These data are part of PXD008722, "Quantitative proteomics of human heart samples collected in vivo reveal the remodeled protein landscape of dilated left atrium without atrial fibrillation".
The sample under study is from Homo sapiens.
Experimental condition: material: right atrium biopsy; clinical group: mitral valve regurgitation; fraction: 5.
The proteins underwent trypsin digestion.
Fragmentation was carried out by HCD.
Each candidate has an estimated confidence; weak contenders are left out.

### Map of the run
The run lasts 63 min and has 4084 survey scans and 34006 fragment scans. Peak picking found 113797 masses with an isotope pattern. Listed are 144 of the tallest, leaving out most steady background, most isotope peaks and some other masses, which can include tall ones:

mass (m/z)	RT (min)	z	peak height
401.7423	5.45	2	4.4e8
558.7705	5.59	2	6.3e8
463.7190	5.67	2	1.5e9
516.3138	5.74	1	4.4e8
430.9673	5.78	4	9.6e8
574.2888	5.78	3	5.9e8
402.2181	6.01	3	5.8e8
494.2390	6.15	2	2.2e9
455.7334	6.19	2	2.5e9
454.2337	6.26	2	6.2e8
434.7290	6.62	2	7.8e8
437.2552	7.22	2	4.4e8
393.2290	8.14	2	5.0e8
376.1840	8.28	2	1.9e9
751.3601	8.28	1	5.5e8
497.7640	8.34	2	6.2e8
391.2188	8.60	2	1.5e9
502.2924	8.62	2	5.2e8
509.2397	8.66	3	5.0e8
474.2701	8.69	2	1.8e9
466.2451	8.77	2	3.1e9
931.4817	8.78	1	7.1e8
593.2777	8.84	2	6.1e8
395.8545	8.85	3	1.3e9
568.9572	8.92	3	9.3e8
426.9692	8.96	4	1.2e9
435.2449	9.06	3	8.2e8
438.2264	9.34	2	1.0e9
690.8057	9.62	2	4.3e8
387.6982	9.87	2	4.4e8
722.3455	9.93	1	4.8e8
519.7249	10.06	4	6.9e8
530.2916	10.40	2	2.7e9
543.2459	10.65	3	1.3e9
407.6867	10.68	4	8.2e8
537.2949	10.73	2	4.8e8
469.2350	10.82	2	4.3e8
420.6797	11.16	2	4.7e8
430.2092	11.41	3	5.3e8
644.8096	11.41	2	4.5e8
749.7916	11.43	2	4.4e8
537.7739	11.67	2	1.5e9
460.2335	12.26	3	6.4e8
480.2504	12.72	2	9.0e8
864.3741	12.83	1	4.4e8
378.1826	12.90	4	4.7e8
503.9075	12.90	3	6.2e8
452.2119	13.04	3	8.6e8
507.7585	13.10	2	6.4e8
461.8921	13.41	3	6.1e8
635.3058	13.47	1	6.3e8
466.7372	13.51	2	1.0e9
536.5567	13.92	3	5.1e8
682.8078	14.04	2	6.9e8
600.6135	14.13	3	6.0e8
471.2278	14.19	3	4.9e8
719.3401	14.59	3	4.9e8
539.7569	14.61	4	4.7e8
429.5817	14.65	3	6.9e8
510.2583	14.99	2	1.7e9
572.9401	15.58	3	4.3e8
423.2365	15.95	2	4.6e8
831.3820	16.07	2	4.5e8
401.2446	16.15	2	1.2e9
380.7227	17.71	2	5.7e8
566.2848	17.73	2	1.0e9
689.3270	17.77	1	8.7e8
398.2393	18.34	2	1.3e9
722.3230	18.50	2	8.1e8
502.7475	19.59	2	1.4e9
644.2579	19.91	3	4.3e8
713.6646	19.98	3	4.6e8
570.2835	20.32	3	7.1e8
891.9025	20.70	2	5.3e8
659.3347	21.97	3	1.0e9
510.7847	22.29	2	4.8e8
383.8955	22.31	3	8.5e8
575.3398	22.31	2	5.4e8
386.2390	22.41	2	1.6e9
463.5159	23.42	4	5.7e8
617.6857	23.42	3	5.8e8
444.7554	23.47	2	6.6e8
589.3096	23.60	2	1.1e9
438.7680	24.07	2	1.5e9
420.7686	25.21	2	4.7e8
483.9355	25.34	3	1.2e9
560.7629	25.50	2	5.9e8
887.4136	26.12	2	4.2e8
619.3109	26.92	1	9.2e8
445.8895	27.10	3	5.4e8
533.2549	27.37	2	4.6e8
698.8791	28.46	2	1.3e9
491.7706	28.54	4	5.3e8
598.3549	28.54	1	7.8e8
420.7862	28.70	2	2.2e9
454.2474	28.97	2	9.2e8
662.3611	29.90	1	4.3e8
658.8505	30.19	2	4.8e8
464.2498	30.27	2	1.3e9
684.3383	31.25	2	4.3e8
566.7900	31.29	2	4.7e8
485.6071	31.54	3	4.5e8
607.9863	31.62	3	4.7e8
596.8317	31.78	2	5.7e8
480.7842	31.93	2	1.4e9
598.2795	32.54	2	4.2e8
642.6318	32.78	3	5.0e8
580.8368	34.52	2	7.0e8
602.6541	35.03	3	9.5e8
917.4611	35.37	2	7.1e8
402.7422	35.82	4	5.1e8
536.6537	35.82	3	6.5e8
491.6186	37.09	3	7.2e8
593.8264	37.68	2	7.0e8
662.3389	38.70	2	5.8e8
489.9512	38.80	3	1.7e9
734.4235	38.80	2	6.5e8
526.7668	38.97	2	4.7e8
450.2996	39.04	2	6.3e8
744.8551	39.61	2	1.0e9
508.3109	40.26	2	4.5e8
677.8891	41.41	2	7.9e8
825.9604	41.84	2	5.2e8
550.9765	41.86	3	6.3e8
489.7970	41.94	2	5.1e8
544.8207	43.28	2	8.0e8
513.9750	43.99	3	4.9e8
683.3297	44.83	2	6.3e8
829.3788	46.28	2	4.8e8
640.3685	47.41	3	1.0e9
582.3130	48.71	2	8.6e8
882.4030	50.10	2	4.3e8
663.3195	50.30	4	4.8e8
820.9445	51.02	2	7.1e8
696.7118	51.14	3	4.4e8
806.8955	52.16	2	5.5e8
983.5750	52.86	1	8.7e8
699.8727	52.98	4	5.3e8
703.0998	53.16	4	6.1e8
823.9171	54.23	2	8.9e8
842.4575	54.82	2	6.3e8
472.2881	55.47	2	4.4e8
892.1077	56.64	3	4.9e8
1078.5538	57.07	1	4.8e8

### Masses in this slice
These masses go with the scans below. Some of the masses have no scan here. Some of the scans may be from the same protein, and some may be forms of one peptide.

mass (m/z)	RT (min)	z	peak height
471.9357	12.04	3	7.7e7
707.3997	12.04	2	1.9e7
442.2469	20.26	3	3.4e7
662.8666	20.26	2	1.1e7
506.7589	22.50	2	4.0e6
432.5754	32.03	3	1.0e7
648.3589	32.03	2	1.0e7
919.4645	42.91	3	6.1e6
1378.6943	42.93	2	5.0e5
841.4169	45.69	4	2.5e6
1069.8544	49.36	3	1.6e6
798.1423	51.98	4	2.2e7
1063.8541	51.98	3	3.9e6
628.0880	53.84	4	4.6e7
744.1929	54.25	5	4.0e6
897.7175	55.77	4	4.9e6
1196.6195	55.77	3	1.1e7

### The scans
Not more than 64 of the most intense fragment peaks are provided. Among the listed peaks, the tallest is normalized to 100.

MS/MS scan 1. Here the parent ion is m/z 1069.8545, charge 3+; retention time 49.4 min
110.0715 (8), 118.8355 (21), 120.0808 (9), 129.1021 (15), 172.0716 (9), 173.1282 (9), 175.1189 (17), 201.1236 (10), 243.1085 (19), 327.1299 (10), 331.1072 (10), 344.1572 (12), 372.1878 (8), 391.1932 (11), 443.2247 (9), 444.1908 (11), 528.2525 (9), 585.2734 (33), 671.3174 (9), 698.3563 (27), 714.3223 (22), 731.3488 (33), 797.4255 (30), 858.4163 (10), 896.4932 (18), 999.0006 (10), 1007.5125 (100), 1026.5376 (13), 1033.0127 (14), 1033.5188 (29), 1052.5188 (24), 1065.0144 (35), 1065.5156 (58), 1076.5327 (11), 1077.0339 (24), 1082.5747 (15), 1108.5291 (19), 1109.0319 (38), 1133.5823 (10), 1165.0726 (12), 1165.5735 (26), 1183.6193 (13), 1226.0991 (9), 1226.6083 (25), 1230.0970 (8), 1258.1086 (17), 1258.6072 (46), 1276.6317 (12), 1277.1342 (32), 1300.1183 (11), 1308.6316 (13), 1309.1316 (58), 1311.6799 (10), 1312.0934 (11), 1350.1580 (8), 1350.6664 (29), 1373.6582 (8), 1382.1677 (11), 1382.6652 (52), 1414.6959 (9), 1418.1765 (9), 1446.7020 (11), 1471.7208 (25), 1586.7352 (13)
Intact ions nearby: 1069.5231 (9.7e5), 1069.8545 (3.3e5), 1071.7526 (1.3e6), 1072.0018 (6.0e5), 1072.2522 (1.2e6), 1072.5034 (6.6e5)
Putative peptide: VTNGAFTGEISPGM[Oxidation]IKDC[Carbamidomethyl]GATWVVLGHSER isolated at M+2 [70%]; or VTNGAFTGEISP[Oxidation]GMIKDC[Carbamidomethyl]GATWVVLGHSER isolated at M+2 [30%]
These differ only in where the modification sits.
Fragment annotation (first sequence): 110.0715 = imm. H, 120.0808 = imm. F, 173.1282 = a2, 175.1189 = y1, 201.1236 = b2, 243.1085 = int(NGA), 344.1572 = int(TNGA), 372.1878 = b4, 391.1932 = y3, 443.2247 = b5, 528.2525 = y4, 585.2734 = y5, 698.3563 = y6, 797.4255 = y7, 896.4932 = y8, 1033.0127 = y19-CH4SO²⁺, 1033.5188 = y19-CH4SO²⁺+i, 1065.0144 = y19²⁺, 1065.5156 = y19²⁺+i, 1076.5327 = y20-CH4SO²⁺, 1077.0339 = y20-CH4SO²⁺+i, 1082.5747 = y9, 1108.5291 = y20²⁺, 1109.0319 = y20²⁺+i, 1165.0726 = y21²⁺, 1165.5735 = y21²⁺+i, 1183.6193 = y10, 1226.0991 = y23-CH4SO²⁺, 1226.6083 = y23-CH4SO²⁺+i, 1258.1086 = y23²⁺, 1258.6072 = y23²⁺+i, 1276.6317 = y24-CH4SO²⁺, 1277.1342 = y24-CH4SO²⁺+i, 1300.1183 = y24-NH3²⁺, 1308.6316 = y24²⁺, 1309.1316 = y24²⁺+i, 1311.6799 = y12, 1350.1580 = y25-CH4SO²⁺, 1350.6664 = y25-CH4SO²⁺+i, 1373.6582 = y25-NH3²⁺, 1382.1677 = y25²⁺, 1382.6652 = y25²⁺+i, 1471.7208 = y13, 1586.7352 = y14

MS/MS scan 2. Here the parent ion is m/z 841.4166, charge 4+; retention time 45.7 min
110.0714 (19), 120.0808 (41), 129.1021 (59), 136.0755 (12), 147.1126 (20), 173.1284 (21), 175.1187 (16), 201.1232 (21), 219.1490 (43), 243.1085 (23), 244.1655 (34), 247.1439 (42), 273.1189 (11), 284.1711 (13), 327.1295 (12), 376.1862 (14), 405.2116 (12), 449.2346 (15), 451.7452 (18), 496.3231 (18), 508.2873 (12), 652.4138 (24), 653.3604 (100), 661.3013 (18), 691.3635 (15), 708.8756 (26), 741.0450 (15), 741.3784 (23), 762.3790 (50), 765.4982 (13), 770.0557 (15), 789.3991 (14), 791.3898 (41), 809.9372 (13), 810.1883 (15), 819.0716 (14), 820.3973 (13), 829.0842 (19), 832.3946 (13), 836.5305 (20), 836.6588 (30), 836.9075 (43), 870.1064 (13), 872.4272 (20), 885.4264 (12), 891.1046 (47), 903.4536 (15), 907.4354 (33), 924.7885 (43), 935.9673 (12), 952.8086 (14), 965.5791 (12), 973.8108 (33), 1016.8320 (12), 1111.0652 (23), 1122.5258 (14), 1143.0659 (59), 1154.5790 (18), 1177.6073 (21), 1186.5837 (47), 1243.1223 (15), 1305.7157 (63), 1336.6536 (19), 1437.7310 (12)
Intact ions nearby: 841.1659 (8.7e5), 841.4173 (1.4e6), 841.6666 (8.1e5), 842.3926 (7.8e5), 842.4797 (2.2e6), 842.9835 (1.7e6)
Putative peptide: VTNGAFTGEISPGM[Oxidation]IKDC[Carbamidomethyl]GATWVVLGHSERR isolated at M+1 [55%]; or VTNGAFTGEISP[Oxidation]GMIKDC[Carbamidomethyl]GATWVVLGHSERR isolated at M+1 [30%]
These differ only in where the modification sits.
Fragment annotation (first sequence): 110.0714 = imm. H, 120.0808 = imm. F, 173.1284 = a2, 175.1187 = y1, 201.1232 = b2, 243.1085 = int(NGA), 273.1189 = int(TNG), 741.3784 = y6, 762.3790 = y20³⁺, 791.3898 = y21³⁺, 829.0842 = y22³⁺, 836.6588 = prec-H2O⁴⁺, 836.9075 = prec-NH3⁴⁺, 891.1046 = y24³⁺, 924.7885 = y25³⁺, 935.9673 = y16²⁺, 973.8108 = y26³⁺, 1111.0652 = y20-CH4SO²⁺, 1143.0659 = y20²⁺, 1154.5790 = y21-CH4SO²⁺, 1186.5837 = y21²⁺, 1243.1223 = y22²⁺

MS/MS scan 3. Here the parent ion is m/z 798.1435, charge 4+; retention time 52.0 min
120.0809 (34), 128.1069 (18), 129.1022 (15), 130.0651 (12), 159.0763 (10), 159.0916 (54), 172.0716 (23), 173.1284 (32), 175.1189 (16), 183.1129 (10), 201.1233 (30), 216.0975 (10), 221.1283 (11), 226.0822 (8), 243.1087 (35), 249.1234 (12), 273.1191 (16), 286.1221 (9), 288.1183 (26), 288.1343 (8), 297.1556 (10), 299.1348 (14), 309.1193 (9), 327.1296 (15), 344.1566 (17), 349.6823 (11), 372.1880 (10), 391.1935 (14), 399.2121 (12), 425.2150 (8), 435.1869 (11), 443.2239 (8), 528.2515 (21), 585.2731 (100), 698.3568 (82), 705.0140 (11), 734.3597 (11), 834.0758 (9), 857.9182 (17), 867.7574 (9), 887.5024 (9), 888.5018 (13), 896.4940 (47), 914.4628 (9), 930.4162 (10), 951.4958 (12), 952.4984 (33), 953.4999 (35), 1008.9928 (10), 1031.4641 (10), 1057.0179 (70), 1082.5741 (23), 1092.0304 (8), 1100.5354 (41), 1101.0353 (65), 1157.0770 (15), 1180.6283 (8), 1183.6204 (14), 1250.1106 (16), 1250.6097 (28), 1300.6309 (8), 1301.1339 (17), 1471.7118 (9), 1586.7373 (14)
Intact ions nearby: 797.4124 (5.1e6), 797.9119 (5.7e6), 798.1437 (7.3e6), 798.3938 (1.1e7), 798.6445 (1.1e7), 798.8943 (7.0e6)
Putative peptide: VTNGAFTGEISPGMIKDC[Carbamidomethyl]GATWVVLGHSER [99%]
Fragment annotation: 120.0809 = imm. F, 159.0763 = int(TG), 159.0916 = imm. W, 172.0716 = int(NG), 173.1284 = a2, 175.1189 = y1, 183.1129 = b2-H2O, 201.1233 = b2, 216.0975 = int(TN), 221.1283 = int(FT-CO), 243.1087 = int(NGA), 249.1234 = int(FT), 273.1191 = int(TNG), 286.1221 = int(PGM), 288.1183 = int(TGE), 288.1343 = int(TW), 297.1556 = b3-H2O, 344.1566 = int(TNGA), 349.6823 = y6²⁺, 372.1880 = b4, 391.1935 = y3, 399.2121 = y7²⁺, 425.2150 = b5-H2O, 435.1869 = int(FTGE), 443.2239 = b5, 528.2515 = y4, 585.2731 = y5, 698.3568 = y6, 705.0140 = y19³⁺, 857.9182 = y15²⁺, 896.4940 = y8, 914.4628 = y16²⁺, 1057.0179 = y19²⁺, 1082.5741 = y9, 1092.0304 = y20-NH3²⁺, 1100.5354 = y20²⁺, 1101.0353 = y20²⁺+i, 1157.0770 = y21²⁺, 1183.6204 = y10, 1250.1106 = y23²⁺, 1250.6097 = y23²⁺+i, 1300.6309 = y24²⁺, 1301.1339 = y24²⁺+i, 1471.7118 = y13, 1586.7373 = y14

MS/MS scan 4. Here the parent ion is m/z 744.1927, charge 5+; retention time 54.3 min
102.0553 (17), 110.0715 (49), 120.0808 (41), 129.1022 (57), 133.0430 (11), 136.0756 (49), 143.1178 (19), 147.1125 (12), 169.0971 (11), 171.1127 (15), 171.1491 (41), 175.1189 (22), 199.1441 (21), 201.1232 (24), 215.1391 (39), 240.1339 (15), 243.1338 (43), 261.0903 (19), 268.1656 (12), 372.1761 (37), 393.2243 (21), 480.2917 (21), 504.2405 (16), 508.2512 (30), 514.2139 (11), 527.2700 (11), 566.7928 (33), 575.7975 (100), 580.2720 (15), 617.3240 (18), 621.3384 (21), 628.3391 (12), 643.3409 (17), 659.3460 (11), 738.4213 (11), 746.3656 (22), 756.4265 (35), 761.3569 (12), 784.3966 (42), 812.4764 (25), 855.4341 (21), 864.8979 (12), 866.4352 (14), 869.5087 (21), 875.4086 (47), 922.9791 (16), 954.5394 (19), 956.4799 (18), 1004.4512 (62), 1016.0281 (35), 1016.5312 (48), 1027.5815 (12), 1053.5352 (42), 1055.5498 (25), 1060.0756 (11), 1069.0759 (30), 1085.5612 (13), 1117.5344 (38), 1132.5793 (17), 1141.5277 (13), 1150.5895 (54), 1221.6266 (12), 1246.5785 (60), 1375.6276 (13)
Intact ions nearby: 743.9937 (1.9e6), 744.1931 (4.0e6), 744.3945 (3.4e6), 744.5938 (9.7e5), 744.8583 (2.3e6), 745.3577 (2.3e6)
Putative peptide: KQSLGELIGTLNAAKVPADTEVVC[Carbamidomethyl]APPTAYIDFAR isolated at M+1 [90%]
Fragment annotation: 102.0553 = imm. E, 120.0808 = b2-H2O²⁺, 133.0430 = imm. C(cam), 136.0756 = imm. Y, 143.1178 = int(LG-CO), 169.0971 = int(PA), 171.1127 = int(LG), 171.1491 = int(VV-CO), 175.1189 = y1, 199.1441 = int(VV), 201.1232 = int(SL), 215.1391 = int(TL), 240.1339 = b2-NH3, 243.1338 = int(EL), 268.1656 = int(VPA), 393.2243 = y3, 508.2512 = y4, 514.2139 = int(PADTE), 527.2700 = y9²⁺, 566.7928 = y10-H2O²⁺, 575.7975 = y10²⁺, 621.3384 = y5, 643.3409 = b6, 738.4213 = b7-H2O, 756.4265 = b7, 784.3966 = y6, 812.4764 = b16²⁺, 855.4341 = y7, 869.5087 = b8, 956.4799 = y8, 1027.5815 = b10, 1053.5352 = y9, 1060.0756 = b21-H2O²⁺, 1069.0759 = b21²⁺, 1132.5793 = y10-H2O, 1150.5895 = y10, 1221.6266 = y11

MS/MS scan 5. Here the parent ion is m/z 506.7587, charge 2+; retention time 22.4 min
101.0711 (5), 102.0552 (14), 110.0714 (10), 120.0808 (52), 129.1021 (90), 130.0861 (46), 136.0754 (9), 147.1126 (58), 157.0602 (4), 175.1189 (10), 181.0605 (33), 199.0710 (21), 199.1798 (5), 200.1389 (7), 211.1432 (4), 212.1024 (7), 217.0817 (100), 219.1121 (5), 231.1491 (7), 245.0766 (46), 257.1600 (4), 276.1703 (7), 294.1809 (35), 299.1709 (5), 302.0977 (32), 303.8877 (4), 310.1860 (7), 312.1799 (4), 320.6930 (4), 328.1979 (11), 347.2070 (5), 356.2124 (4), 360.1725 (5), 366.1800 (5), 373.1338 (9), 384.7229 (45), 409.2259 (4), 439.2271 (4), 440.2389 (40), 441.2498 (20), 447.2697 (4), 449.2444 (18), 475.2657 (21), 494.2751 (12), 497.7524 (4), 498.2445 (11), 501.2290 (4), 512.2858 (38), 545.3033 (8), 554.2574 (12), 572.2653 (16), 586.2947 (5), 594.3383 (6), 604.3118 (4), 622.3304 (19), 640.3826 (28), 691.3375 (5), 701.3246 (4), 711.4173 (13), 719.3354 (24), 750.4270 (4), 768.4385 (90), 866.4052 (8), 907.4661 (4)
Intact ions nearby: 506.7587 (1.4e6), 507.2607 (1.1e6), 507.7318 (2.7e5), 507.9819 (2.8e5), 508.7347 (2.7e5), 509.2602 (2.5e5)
Putative peptide: DEGAKAFFK [99%]
Fragment annotation: 102.0552 = imm. E, 120.0808 = imm. F, 129.1021 = y1-H2O, 130.0861 = y1-NH3, 147.1126 = y1, 200.1389 = int(AK), 217.0817 = a2, 219.1121 = int(AF), 245.0766 = b2, 257.1600 = int(GAK), 276.1703 = y2-H2O, 294.1809 = y2, 302.0977 = b3, 312.1799 = y5-NH3²⁺, 320.6930 = y5²⁺, 328.1979 = int(GAKA), 347.2070 = int(KAF), 356.2124 = y6²⁺, 360.1725 = b7²⁺, 366.1800 = int(AFF), 373.1338 = b4, 384.7229 = y7²⁺, 440.2389 = y8-H2O²⁺, 441.2498 = y3, 449.2444 = y8²⁺, 494.2751 = y4-H2O, 497.7524 = prec-H2O²⁺, 498.2445 = prec-NH3²⁺, 501.2290 = b5, 512.2858 = y4, 554.2574 = b6-H2O, 572.2653 = b6, 640.3826 = y5, 691.3375 = a7, 701.3246 = b7-H2O, 711.4173 = y6, 719.3354 = b7, 768.4385 = y7, 866.4052 = b8

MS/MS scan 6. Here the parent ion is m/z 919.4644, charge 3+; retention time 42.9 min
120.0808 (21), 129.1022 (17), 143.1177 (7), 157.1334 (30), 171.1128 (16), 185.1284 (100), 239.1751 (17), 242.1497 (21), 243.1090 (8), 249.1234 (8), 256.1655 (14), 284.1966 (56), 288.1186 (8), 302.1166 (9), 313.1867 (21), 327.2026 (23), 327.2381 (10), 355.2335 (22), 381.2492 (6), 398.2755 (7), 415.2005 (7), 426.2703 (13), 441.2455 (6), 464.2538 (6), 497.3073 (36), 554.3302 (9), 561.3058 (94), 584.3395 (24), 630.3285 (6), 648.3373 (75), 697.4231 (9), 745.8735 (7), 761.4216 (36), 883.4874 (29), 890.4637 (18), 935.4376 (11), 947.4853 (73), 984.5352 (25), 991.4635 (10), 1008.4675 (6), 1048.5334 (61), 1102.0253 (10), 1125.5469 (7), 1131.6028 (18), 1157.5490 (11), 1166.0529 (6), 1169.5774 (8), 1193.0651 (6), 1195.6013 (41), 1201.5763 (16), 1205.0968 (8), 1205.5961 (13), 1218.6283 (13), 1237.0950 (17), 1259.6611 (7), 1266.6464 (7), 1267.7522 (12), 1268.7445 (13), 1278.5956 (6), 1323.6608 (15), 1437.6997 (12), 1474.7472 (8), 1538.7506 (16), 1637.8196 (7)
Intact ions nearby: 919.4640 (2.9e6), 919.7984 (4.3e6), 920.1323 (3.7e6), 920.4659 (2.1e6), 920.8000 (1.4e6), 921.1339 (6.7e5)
Putative peptide: IAVAAQNC[Carbamidomethyl]YKVTNGAFTGEISPGM[Oxidation]IK [99%]
Fragment annotation: 120.0808 = imm. F, 129.1022 = y1-H2O, 143.1177 = int(AV-CO), 157.1334 = a2, 171.1128 = int(AV), 185.1284 = b2, 242.1497 = int(AVA), 243.1090 = int(QN), 249.1234 = int(FT), 284.1966 = b3, 288.1186 = int(TGE), 302.1166 = int(PGM[Oxidation]), 313.1867 = int(AVAA), 327.2381 = a4, 355.2335 = b4, 398.2755 = a5, 415.2005 = int(PGM[Oxidation]I), 426.2703 = b5, 464.2538 = y4, 497.3073 = y5-CH4SO, 554.3302 = b6, 561.3058 = y5, 584.3395 = y6-CH4SO, 630.3285 = y6-H2O, 648.3373 = y6, 697.4231 = y7-CH4SO, 745.8735 = b14²⁺, 761.4216 = y7, 883.4874 = y9-CH4SO, 890.4637 = y8, 947.4853 = y9, 984.5352 = y10-CH4SO, 991.4635 = b9, 1048.5334 = y10, 1102.0253 = y20²⁺, 1131.6028 = y11-CH4SO, 1157.5490 = y21-NH3²⁺, 1166.0529 = y21²⁺, 1169.5774 = y22-CH4SO²⁺, 1193.0651 = y22-NH3²⁺, 1195.6013 = y11, 1201.5763 = y22²⁺, 1205.0968 = y23-CH4SO²⁺, 1205.5961 = y23-CH4SO²⁺+i, 1218.6283 = b11, 1237.0950 = y23²⁺, 1259.6611 = y13-CH4SO, 1266.6464 = y12, 1323.6608 = y13, 1437.6997 = y14, 1474.7472 = y15-CH4SO, 1538.7506 = y15, 1637.8196 = y16

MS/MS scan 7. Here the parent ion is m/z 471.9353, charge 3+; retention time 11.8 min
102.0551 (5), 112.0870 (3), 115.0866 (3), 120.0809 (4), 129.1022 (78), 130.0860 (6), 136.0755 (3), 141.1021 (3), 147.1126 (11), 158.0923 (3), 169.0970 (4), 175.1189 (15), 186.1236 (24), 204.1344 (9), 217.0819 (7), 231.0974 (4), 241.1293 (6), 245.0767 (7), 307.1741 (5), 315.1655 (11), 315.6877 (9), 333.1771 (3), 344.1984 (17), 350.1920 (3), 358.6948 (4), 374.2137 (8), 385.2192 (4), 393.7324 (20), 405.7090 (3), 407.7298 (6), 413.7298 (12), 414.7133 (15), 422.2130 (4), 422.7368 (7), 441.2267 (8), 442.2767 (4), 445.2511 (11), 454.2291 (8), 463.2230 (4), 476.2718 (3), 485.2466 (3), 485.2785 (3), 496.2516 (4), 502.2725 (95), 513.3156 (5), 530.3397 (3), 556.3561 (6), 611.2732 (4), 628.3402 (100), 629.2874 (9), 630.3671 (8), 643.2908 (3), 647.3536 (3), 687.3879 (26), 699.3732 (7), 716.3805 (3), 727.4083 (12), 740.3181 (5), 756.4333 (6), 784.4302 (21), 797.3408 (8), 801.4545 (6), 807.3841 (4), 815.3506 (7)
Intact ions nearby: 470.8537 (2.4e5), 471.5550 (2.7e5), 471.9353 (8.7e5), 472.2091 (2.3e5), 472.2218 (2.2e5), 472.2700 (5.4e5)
Putative peptide: TRLAADVGKGAAQR [99%]
Fragment annotation: 112.0870 = imm. R-NH3, 158.0923 = y1-NH3, 175.1189 = y1, 186.1236 = b3²⁺, 241.1293 = b2-NH3, 307.1741 = y6-NH3²⁺, 315.6877 = y6²⁺, 344.1984 = y7²⁺, 374.2137 = y3, 385.2192 = y8-NH3²⁺, 393.7324 = y8²⁺, 442.2767 = b4, 445.2511 = y4, 476.2718 = b10-H2O²⁺, 485.2466 = y5-NH3, 485.2785 = b10²⁺, 502.2725 = y5, 513.3156 = b5, 628.3402 = b6, 630.3671 = y6, 687.3879 = y7, 727.4083 = b7, 756.4333 = a8, 784.4302 = b8

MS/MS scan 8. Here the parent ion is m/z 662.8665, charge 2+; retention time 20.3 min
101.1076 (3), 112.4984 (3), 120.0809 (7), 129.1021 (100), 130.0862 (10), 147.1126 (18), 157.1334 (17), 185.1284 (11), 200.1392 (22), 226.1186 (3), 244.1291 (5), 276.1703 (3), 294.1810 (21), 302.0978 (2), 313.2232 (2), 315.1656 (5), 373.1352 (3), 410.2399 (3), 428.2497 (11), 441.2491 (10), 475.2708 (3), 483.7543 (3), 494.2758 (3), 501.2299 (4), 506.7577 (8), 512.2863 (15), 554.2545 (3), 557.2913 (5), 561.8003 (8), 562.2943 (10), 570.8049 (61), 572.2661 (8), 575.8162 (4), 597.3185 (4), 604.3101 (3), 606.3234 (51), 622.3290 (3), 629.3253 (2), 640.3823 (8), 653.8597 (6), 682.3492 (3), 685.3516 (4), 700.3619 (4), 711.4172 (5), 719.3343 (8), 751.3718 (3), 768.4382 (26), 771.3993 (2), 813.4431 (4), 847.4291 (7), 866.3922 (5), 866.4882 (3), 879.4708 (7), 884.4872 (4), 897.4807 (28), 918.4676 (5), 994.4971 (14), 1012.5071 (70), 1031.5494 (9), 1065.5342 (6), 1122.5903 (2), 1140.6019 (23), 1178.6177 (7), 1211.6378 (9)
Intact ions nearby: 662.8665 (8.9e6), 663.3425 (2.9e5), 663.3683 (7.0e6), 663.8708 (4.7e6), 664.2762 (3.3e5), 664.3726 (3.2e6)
Compared with scan 5, the neutral mass is about 312.22 Da heavier. Recurring here: that scan's y1, y2, y3, y4, y5, y6 and y7. Shifted by that mass: scan 5's b2 to 557.2913 (b5 here), b4 to 685.3516 (b7 here), b5 to 813.4431 (b8 here), b6 to 884.4872 (b9 here), b7 to 1031.5494 (b10 here).
Putative peptide: IAKDEGAKAFFK [99%]
Fragment annotation: 101.1076 = imm. K, 120.0809 = imm. F, 129.1021 = y1-H2O, 130.0862 = y1-NH3, 147.1126 = y1, 157.1334 = a2, 185.1284 = b2, 200.1392 = int(AK), 244.1291 = int(KD), 276.1703 = y2-H2O, 294.1810 = y2, 302.0978 = int(DEG), 313.2232 = b3, 315.1656 = int(AKD), 373.1352 = int(DEGA), 410.2399 = b4-H2O, 428.2497 = b4, 441.2491 = y3, 494.2758 = y4-H2O, 506.7577 = y9²⁺, 512.2863 = y4, 557.2913 = b5, 561.8003 = y10-H2O²⁺, 562.2943 = y10-NH3²⁺, 570.8049 = y10²⁺, 597.3185 = y11-H2O²⁺, 606.3234 = y11²⁺, 640.3823 = y5, 653.8597 = prec-H2O²⁺, 685.3516 = b7, 711.4172 = y6, 768.4382 = y7, 813.4431 = b8, 879.4708 = y8-H2O, 884.4872 = b9, 897.4807 = y8, 994.4971 = y9-H2O, 1012.5071 = y9, 1031.5494 = b10, 1122.5903 = y10-H2O, 1140.6019 = y10, 1178.6177 = b11, 1211.6378 = y11

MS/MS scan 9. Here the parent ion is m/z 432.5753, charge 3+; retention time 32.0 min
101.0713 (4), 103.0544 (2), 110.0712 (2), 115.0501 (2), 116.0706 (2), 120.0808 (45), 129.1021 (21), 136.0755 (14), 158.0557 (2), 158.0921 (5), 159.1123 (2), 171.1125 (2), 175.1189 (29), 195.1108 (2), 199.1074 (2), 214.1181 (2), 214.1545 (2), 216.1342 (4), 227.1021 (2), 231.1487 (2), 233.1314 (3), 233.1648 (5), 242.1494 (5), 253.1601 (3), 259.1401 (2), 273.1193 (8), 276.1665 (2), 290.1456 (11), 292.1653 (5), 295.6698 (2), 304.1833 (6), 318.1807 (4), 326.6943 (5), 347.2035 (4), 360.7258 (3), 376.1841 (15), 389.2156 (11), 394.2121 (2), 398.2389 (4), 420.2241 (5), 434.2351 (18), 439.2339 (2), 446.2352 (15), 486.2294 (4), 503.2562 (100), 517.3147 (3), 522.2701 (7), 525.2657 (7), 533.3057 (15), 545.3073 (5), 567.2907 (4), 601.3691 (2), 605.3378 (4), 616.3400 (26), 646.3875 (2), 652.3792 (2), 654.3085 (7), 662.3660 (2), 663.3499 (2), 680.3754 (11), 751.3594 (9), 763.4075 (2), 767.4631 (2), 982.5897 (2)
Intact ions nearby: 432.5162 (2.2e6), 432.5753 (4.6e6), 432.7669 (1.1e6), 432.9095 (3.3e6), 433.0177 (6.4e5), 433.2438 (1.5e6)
Putative peptide: YKQLFLGGVDR [98%]
Fragment annotation: 101.0713 = imm. Q, 115.0501 = int(GG), 120.0808 = imm. F, 136.0755 = imm. Y, 158.0921 = y1-NH3, 171.1125 = int(LG), 175.1189 = y1, 195.1108 = y3²⁺, 214.1181 = int(GGV), 214.1545 = int(QL-CO), 242.1494 = int(QL), 273.1193 = y2-NH3, 290.1456 = y2, 292.1653 = b2, 318.1807 = int(FLG), 389.2156 = y3, 420.2241 = b3, 446.2352 = y4, 486.2294 = y5-NH3, 503.2562 = y5, 517.3147 = int(KQLF), 533.3057 = b4, 616.3400 = y6, 652.3792 = a5, 662.3660 = b5-H2O, 663.3499 = b5-NH3, 680.3754 = b5, 763.4075 = y7

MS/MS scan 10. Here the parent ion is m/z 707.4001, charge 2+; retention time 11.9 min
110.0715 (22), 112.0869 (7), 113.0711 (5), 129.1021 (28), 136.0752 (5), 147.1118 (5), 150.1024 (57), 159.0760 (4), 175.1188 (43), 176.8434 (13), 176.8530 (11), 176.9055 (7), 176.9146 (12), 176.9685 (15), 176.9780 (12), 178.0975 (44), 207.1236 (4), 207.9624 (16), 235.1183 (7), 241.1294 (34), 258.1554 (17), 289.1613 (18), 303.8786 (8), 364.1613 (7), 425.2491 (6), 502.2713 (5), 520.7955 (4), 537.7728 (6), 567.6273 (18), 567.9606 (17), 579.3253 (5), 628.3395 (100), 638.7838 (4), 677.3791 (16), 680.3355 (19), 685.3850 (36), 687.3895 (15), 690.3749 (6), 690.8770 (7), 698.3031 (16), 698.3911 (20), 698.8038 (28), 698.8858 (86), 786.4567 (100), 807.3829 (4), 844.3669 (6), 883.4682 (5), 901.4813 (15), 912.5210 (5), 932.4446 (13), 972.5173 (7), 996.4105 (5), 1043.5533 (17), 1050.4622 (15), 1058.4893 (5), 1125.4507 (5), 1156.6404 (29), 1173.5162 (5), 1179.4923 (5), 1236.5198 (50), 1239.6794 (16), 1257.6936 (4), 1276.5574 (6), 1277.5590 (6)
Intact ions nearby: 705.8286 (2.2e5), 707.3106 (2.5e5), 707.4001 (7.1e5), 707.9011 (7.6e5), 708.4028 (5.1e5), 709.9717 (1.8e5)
The same neutral mass as scan 7, at another charge and at about the same time. Recurring here: scan 7's b6, y1, y5 and y7.
Putative peptide: TRLAADVGKGAAQR [99%]
Fragment annotation: 112.0869 = imm. R-NH3, 175.1188 = y1, 241.1294 = b2-NH3, 258.1554 = b2, 425.2491 = b4-NH3, 502.2713 = y5, 520.7955 = b11²⁺, 628.3395 = b6, 687.3895 = y7, 698.3911 = prec-H2O²⁺, 698.8858 = prec-NH3²⁺, 786.4567 = y8, 883.4682 = y9-H2O, 901.4813 = y9, 912.5210 = b9, 972.5173 = y10, 1043.5533 = y11, 1156.6404 = y12, 1239.6794 = b13

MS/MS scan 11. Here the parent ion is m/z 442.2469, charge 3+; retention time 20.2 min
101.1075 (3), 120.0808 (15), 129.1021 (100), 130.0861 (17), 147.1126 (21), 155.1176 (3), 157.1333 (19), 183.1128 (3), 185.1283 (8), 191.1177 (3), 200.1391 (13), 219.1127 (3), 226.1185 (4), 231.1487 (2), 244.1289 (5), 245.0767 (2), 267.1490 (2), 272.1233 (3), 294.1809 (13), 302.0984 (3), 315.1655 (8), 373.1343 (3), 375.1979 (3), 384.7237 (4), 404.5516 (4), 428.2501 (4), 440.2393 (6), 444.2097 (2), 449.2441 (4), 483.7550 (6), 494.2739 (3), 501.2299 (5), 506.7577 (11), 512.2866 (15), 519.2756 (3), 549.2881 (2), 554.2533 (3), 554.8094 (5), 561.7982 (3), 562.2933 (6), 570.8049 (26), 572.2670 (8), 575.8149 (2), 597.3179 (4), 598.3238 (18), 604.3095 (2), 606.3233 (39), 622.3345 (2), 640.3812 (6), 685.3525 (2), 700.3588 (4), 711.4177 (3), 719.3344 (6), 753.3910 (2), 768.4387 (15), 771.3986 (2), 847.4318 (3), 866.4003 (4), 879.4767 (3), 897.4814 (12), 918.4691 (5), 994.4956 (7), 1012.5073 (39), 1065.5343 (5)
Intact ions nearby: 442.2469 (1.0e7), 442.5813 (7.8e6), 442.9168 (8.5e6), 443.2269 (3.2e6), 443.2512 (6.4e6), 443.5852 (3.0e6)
The same neutral mass as scan 8, at another charge and at about the same time. Shared peaks include scan 8's y5, y6, y7, y8, y9, y9²⁺, y10²⁺ and y11²⁺.
Putative peptide: IAKDEGAKAFFK [99%]
Fragment annotation: 101.1075 = imm. K, 120.0808 = imm. F, 129.1021 = y1-H2O, 130.0861 = y1-NH3, 147.1126 = y1, 157.1333 = a2, 185.1283 = b2, 191.1177 = int(AF-CO), 200.1391 = int(AK), 219.1127 = int(AF), 244.1289 = int(KD), 245.0767 = int(DE), 294.1809 = y2, 302.0984 = int(DEG), 315.1655 = int(AKD), 373.1343 = int(DEGA), 384.7237 = y7²⁺, 404.5516 = y11³⁺, 428.2501 = b4, 440.2393 = y8-H2O²⁺, 444.2097 = int(AKDE), 449.2441 = y8²⁺, 494.2739 = y4-H2O, 506.7577 = y9²⁺, 512.2866 = y4, 561.7982 = y10-H2O²⁺, 562.2933 = y10-NH3²⁺, 570.8049 = y10²⁺, 597.3179 = y11-H2O²⁺, 606.3233 = y11²⁺, 640.3812 = y5, 685.3525 = b7, 711.4177 = y6, 768.4387 = y7, 879.4767 = y8-H2O, 897.4814 = y8, 994.4956 = y9-H2O, 1012.5073 = y9

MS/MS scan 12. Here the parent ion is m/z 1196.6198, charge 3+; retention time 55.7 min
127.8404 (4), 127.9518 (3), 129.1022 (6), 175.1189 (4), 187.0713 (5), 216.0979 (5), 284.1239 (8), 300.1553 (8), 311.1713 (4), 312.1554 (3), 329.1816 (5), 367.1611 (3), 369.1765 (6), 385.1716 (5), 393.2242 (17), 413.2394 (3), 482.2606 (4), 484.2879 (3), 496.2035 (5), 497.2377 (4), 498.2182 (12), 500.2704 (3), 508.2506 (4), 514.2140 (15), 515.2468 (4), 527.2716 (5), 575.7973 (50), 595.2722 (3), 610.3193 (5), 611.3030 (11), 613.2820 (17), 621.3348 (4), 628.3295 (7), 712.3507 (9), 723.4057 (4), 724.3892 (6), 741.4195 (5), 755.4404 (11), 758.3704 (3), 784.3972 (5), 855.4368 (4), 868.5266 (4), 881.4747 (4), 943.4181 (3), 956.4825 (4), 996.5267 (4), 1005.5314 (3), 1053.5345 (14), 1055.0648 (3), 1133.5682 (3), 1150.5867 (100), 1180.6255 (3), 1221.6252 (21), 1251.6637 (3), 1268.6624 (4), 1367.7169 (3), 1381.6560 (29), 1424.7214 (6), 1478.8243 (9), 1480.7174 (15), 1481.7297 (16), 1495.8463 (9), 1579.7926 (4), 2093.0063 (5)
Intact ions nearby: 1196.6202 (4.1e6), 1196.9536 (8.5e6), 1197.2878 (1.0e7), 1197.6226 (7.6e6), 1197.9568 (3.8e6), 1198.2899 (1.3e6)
Putative peptide: QSLGELIGTLNAAKVPADTEVVC[Carbamidomethyl]APPTAYIDFAR [99%]
Fragment annotation: 175.1189 = y1, 187.0713 = int(GE), 216.0979 = b2, 284.1239 = int(PAD), 300.1553 = int(LGE), 311.1713 = y5²⁺, 312.1554 = b3-NH3, 329.1816 = b3, 369.1765 = b4-NH3, 385.1716 = int(PADT), 393.2242 = y3, 413.2394 = int(LGEL), 497.2377 = b5-H2O, 498.2182 = b5-NH3, 508.2506 = y4, 514.2140 = int(PADTE), 515.2468 = b5, 527.2716 = y9²⁺, 575.7973 = y10²⁺, 610.3193 = b6-H2O, 611.3030 = b6-NH3, 613.2820 = int(PADTEV), 621.3348 = y5, 628.3295 = b6, 723.4057 = b7-H2O, 724.3892 = b7-NH3, 741.4195 = b7, 784.3972 = y6, 855.4368 = y7, 881.4747 = b9-H2O, 956.4825 = y8, 1053.5345 = y9, 1133.5682 = y10-NH3, 1150.5867 = y10, 1180.6255 = b12-NH3, 1221.6252 = y11, 1251.6637 = b13-NH3, 1381.6560 = y12, 1478.8243 = b15-NH3, 1480.7174 = y13, 1481.7297 = y13+i, 1495.8463 = b15, 1579.7926 = y14, 2093.0063 = y19

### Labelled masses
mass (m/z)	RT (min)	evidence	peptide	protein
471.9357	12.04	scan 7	TRLAADVGKGAAQR	SLC25A4
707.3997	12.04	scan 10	TRLAADVGKGAAQR	SLC25A4
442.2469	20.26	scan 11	IAKDEGAKAFFK	SLC25A4
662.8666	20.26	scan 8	IAKDEGAKAFFK	SLC25A4
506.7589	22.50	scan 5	DEGAKAFFK	SLC25A4
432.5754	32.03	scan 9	YKQLFLGGVDR	SLC25A4
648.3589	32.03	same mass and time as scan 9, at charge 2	YKQLFLGGVDR	SLC25A4
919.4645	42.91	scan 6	IAVAAQNC[Carbamidomethyl]YKVTNGAFTGEISPGM[Oxidation]IK	TPI1
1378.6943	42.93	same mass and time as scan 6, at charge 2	IAVAAQNC[Carbamidomethyl]YKVTNGAFTGEISPGM[Oxidation]IK	TPI1
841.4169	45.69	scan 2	VTNGAFTGEISPGM[Oxidation]IKDC[Carbamidomethyl]GATWVVLGHSERR isolated at M+1 (site uncertain)	TPI1
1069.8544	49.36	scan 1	VTNGAFTGEISPGM[Oxidation]IKDC[Carbamidomethyl]GATWVVLGHSER isolated at M+2 (site uncertain)	TPI1
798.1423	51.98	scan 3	VTNGAFTGEISPGMIKDC[Carbamidomethyl]GATWVVLGHSER	TPI1
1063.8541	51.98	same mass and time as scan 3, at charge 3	VTNGAFTGEISPGMIKDC[Carbamidomethyl]GATWVVLGHSER	TPI1
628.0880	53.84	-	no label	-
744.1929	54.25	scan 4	KQSLGELIGTLNAAKVPADTEVVC[Carbamidomethyl]APPTAYIDFAR isolated at M+1	TPI1
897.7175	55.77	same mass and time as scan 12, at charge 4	QSLGELIGTLNAAKVPADTEVVC[Carbamidomethyl]APPTAYIDFAR	TPI1
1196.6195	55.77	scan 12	QSLGELIGTLNAAKVPADTEVVC[Carbamidomethyl]APPTAYIDFAR	TPI1

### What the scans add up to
- Scans 1, 2, 3, 4, 6 and 12: 5 peptides of Triosephosphate isomerase (TPI1, P60174). These scans cover residues 19-53 and 60-100 of its 249 residues.
- Scans 5, 7, 8, 9, 10 and 11: 4 peptides of ADP/ATP translocase 1 (SLC25A4, P12235). These scans cover residues 95-105, 139-152 and 261-272 of its 298 residues.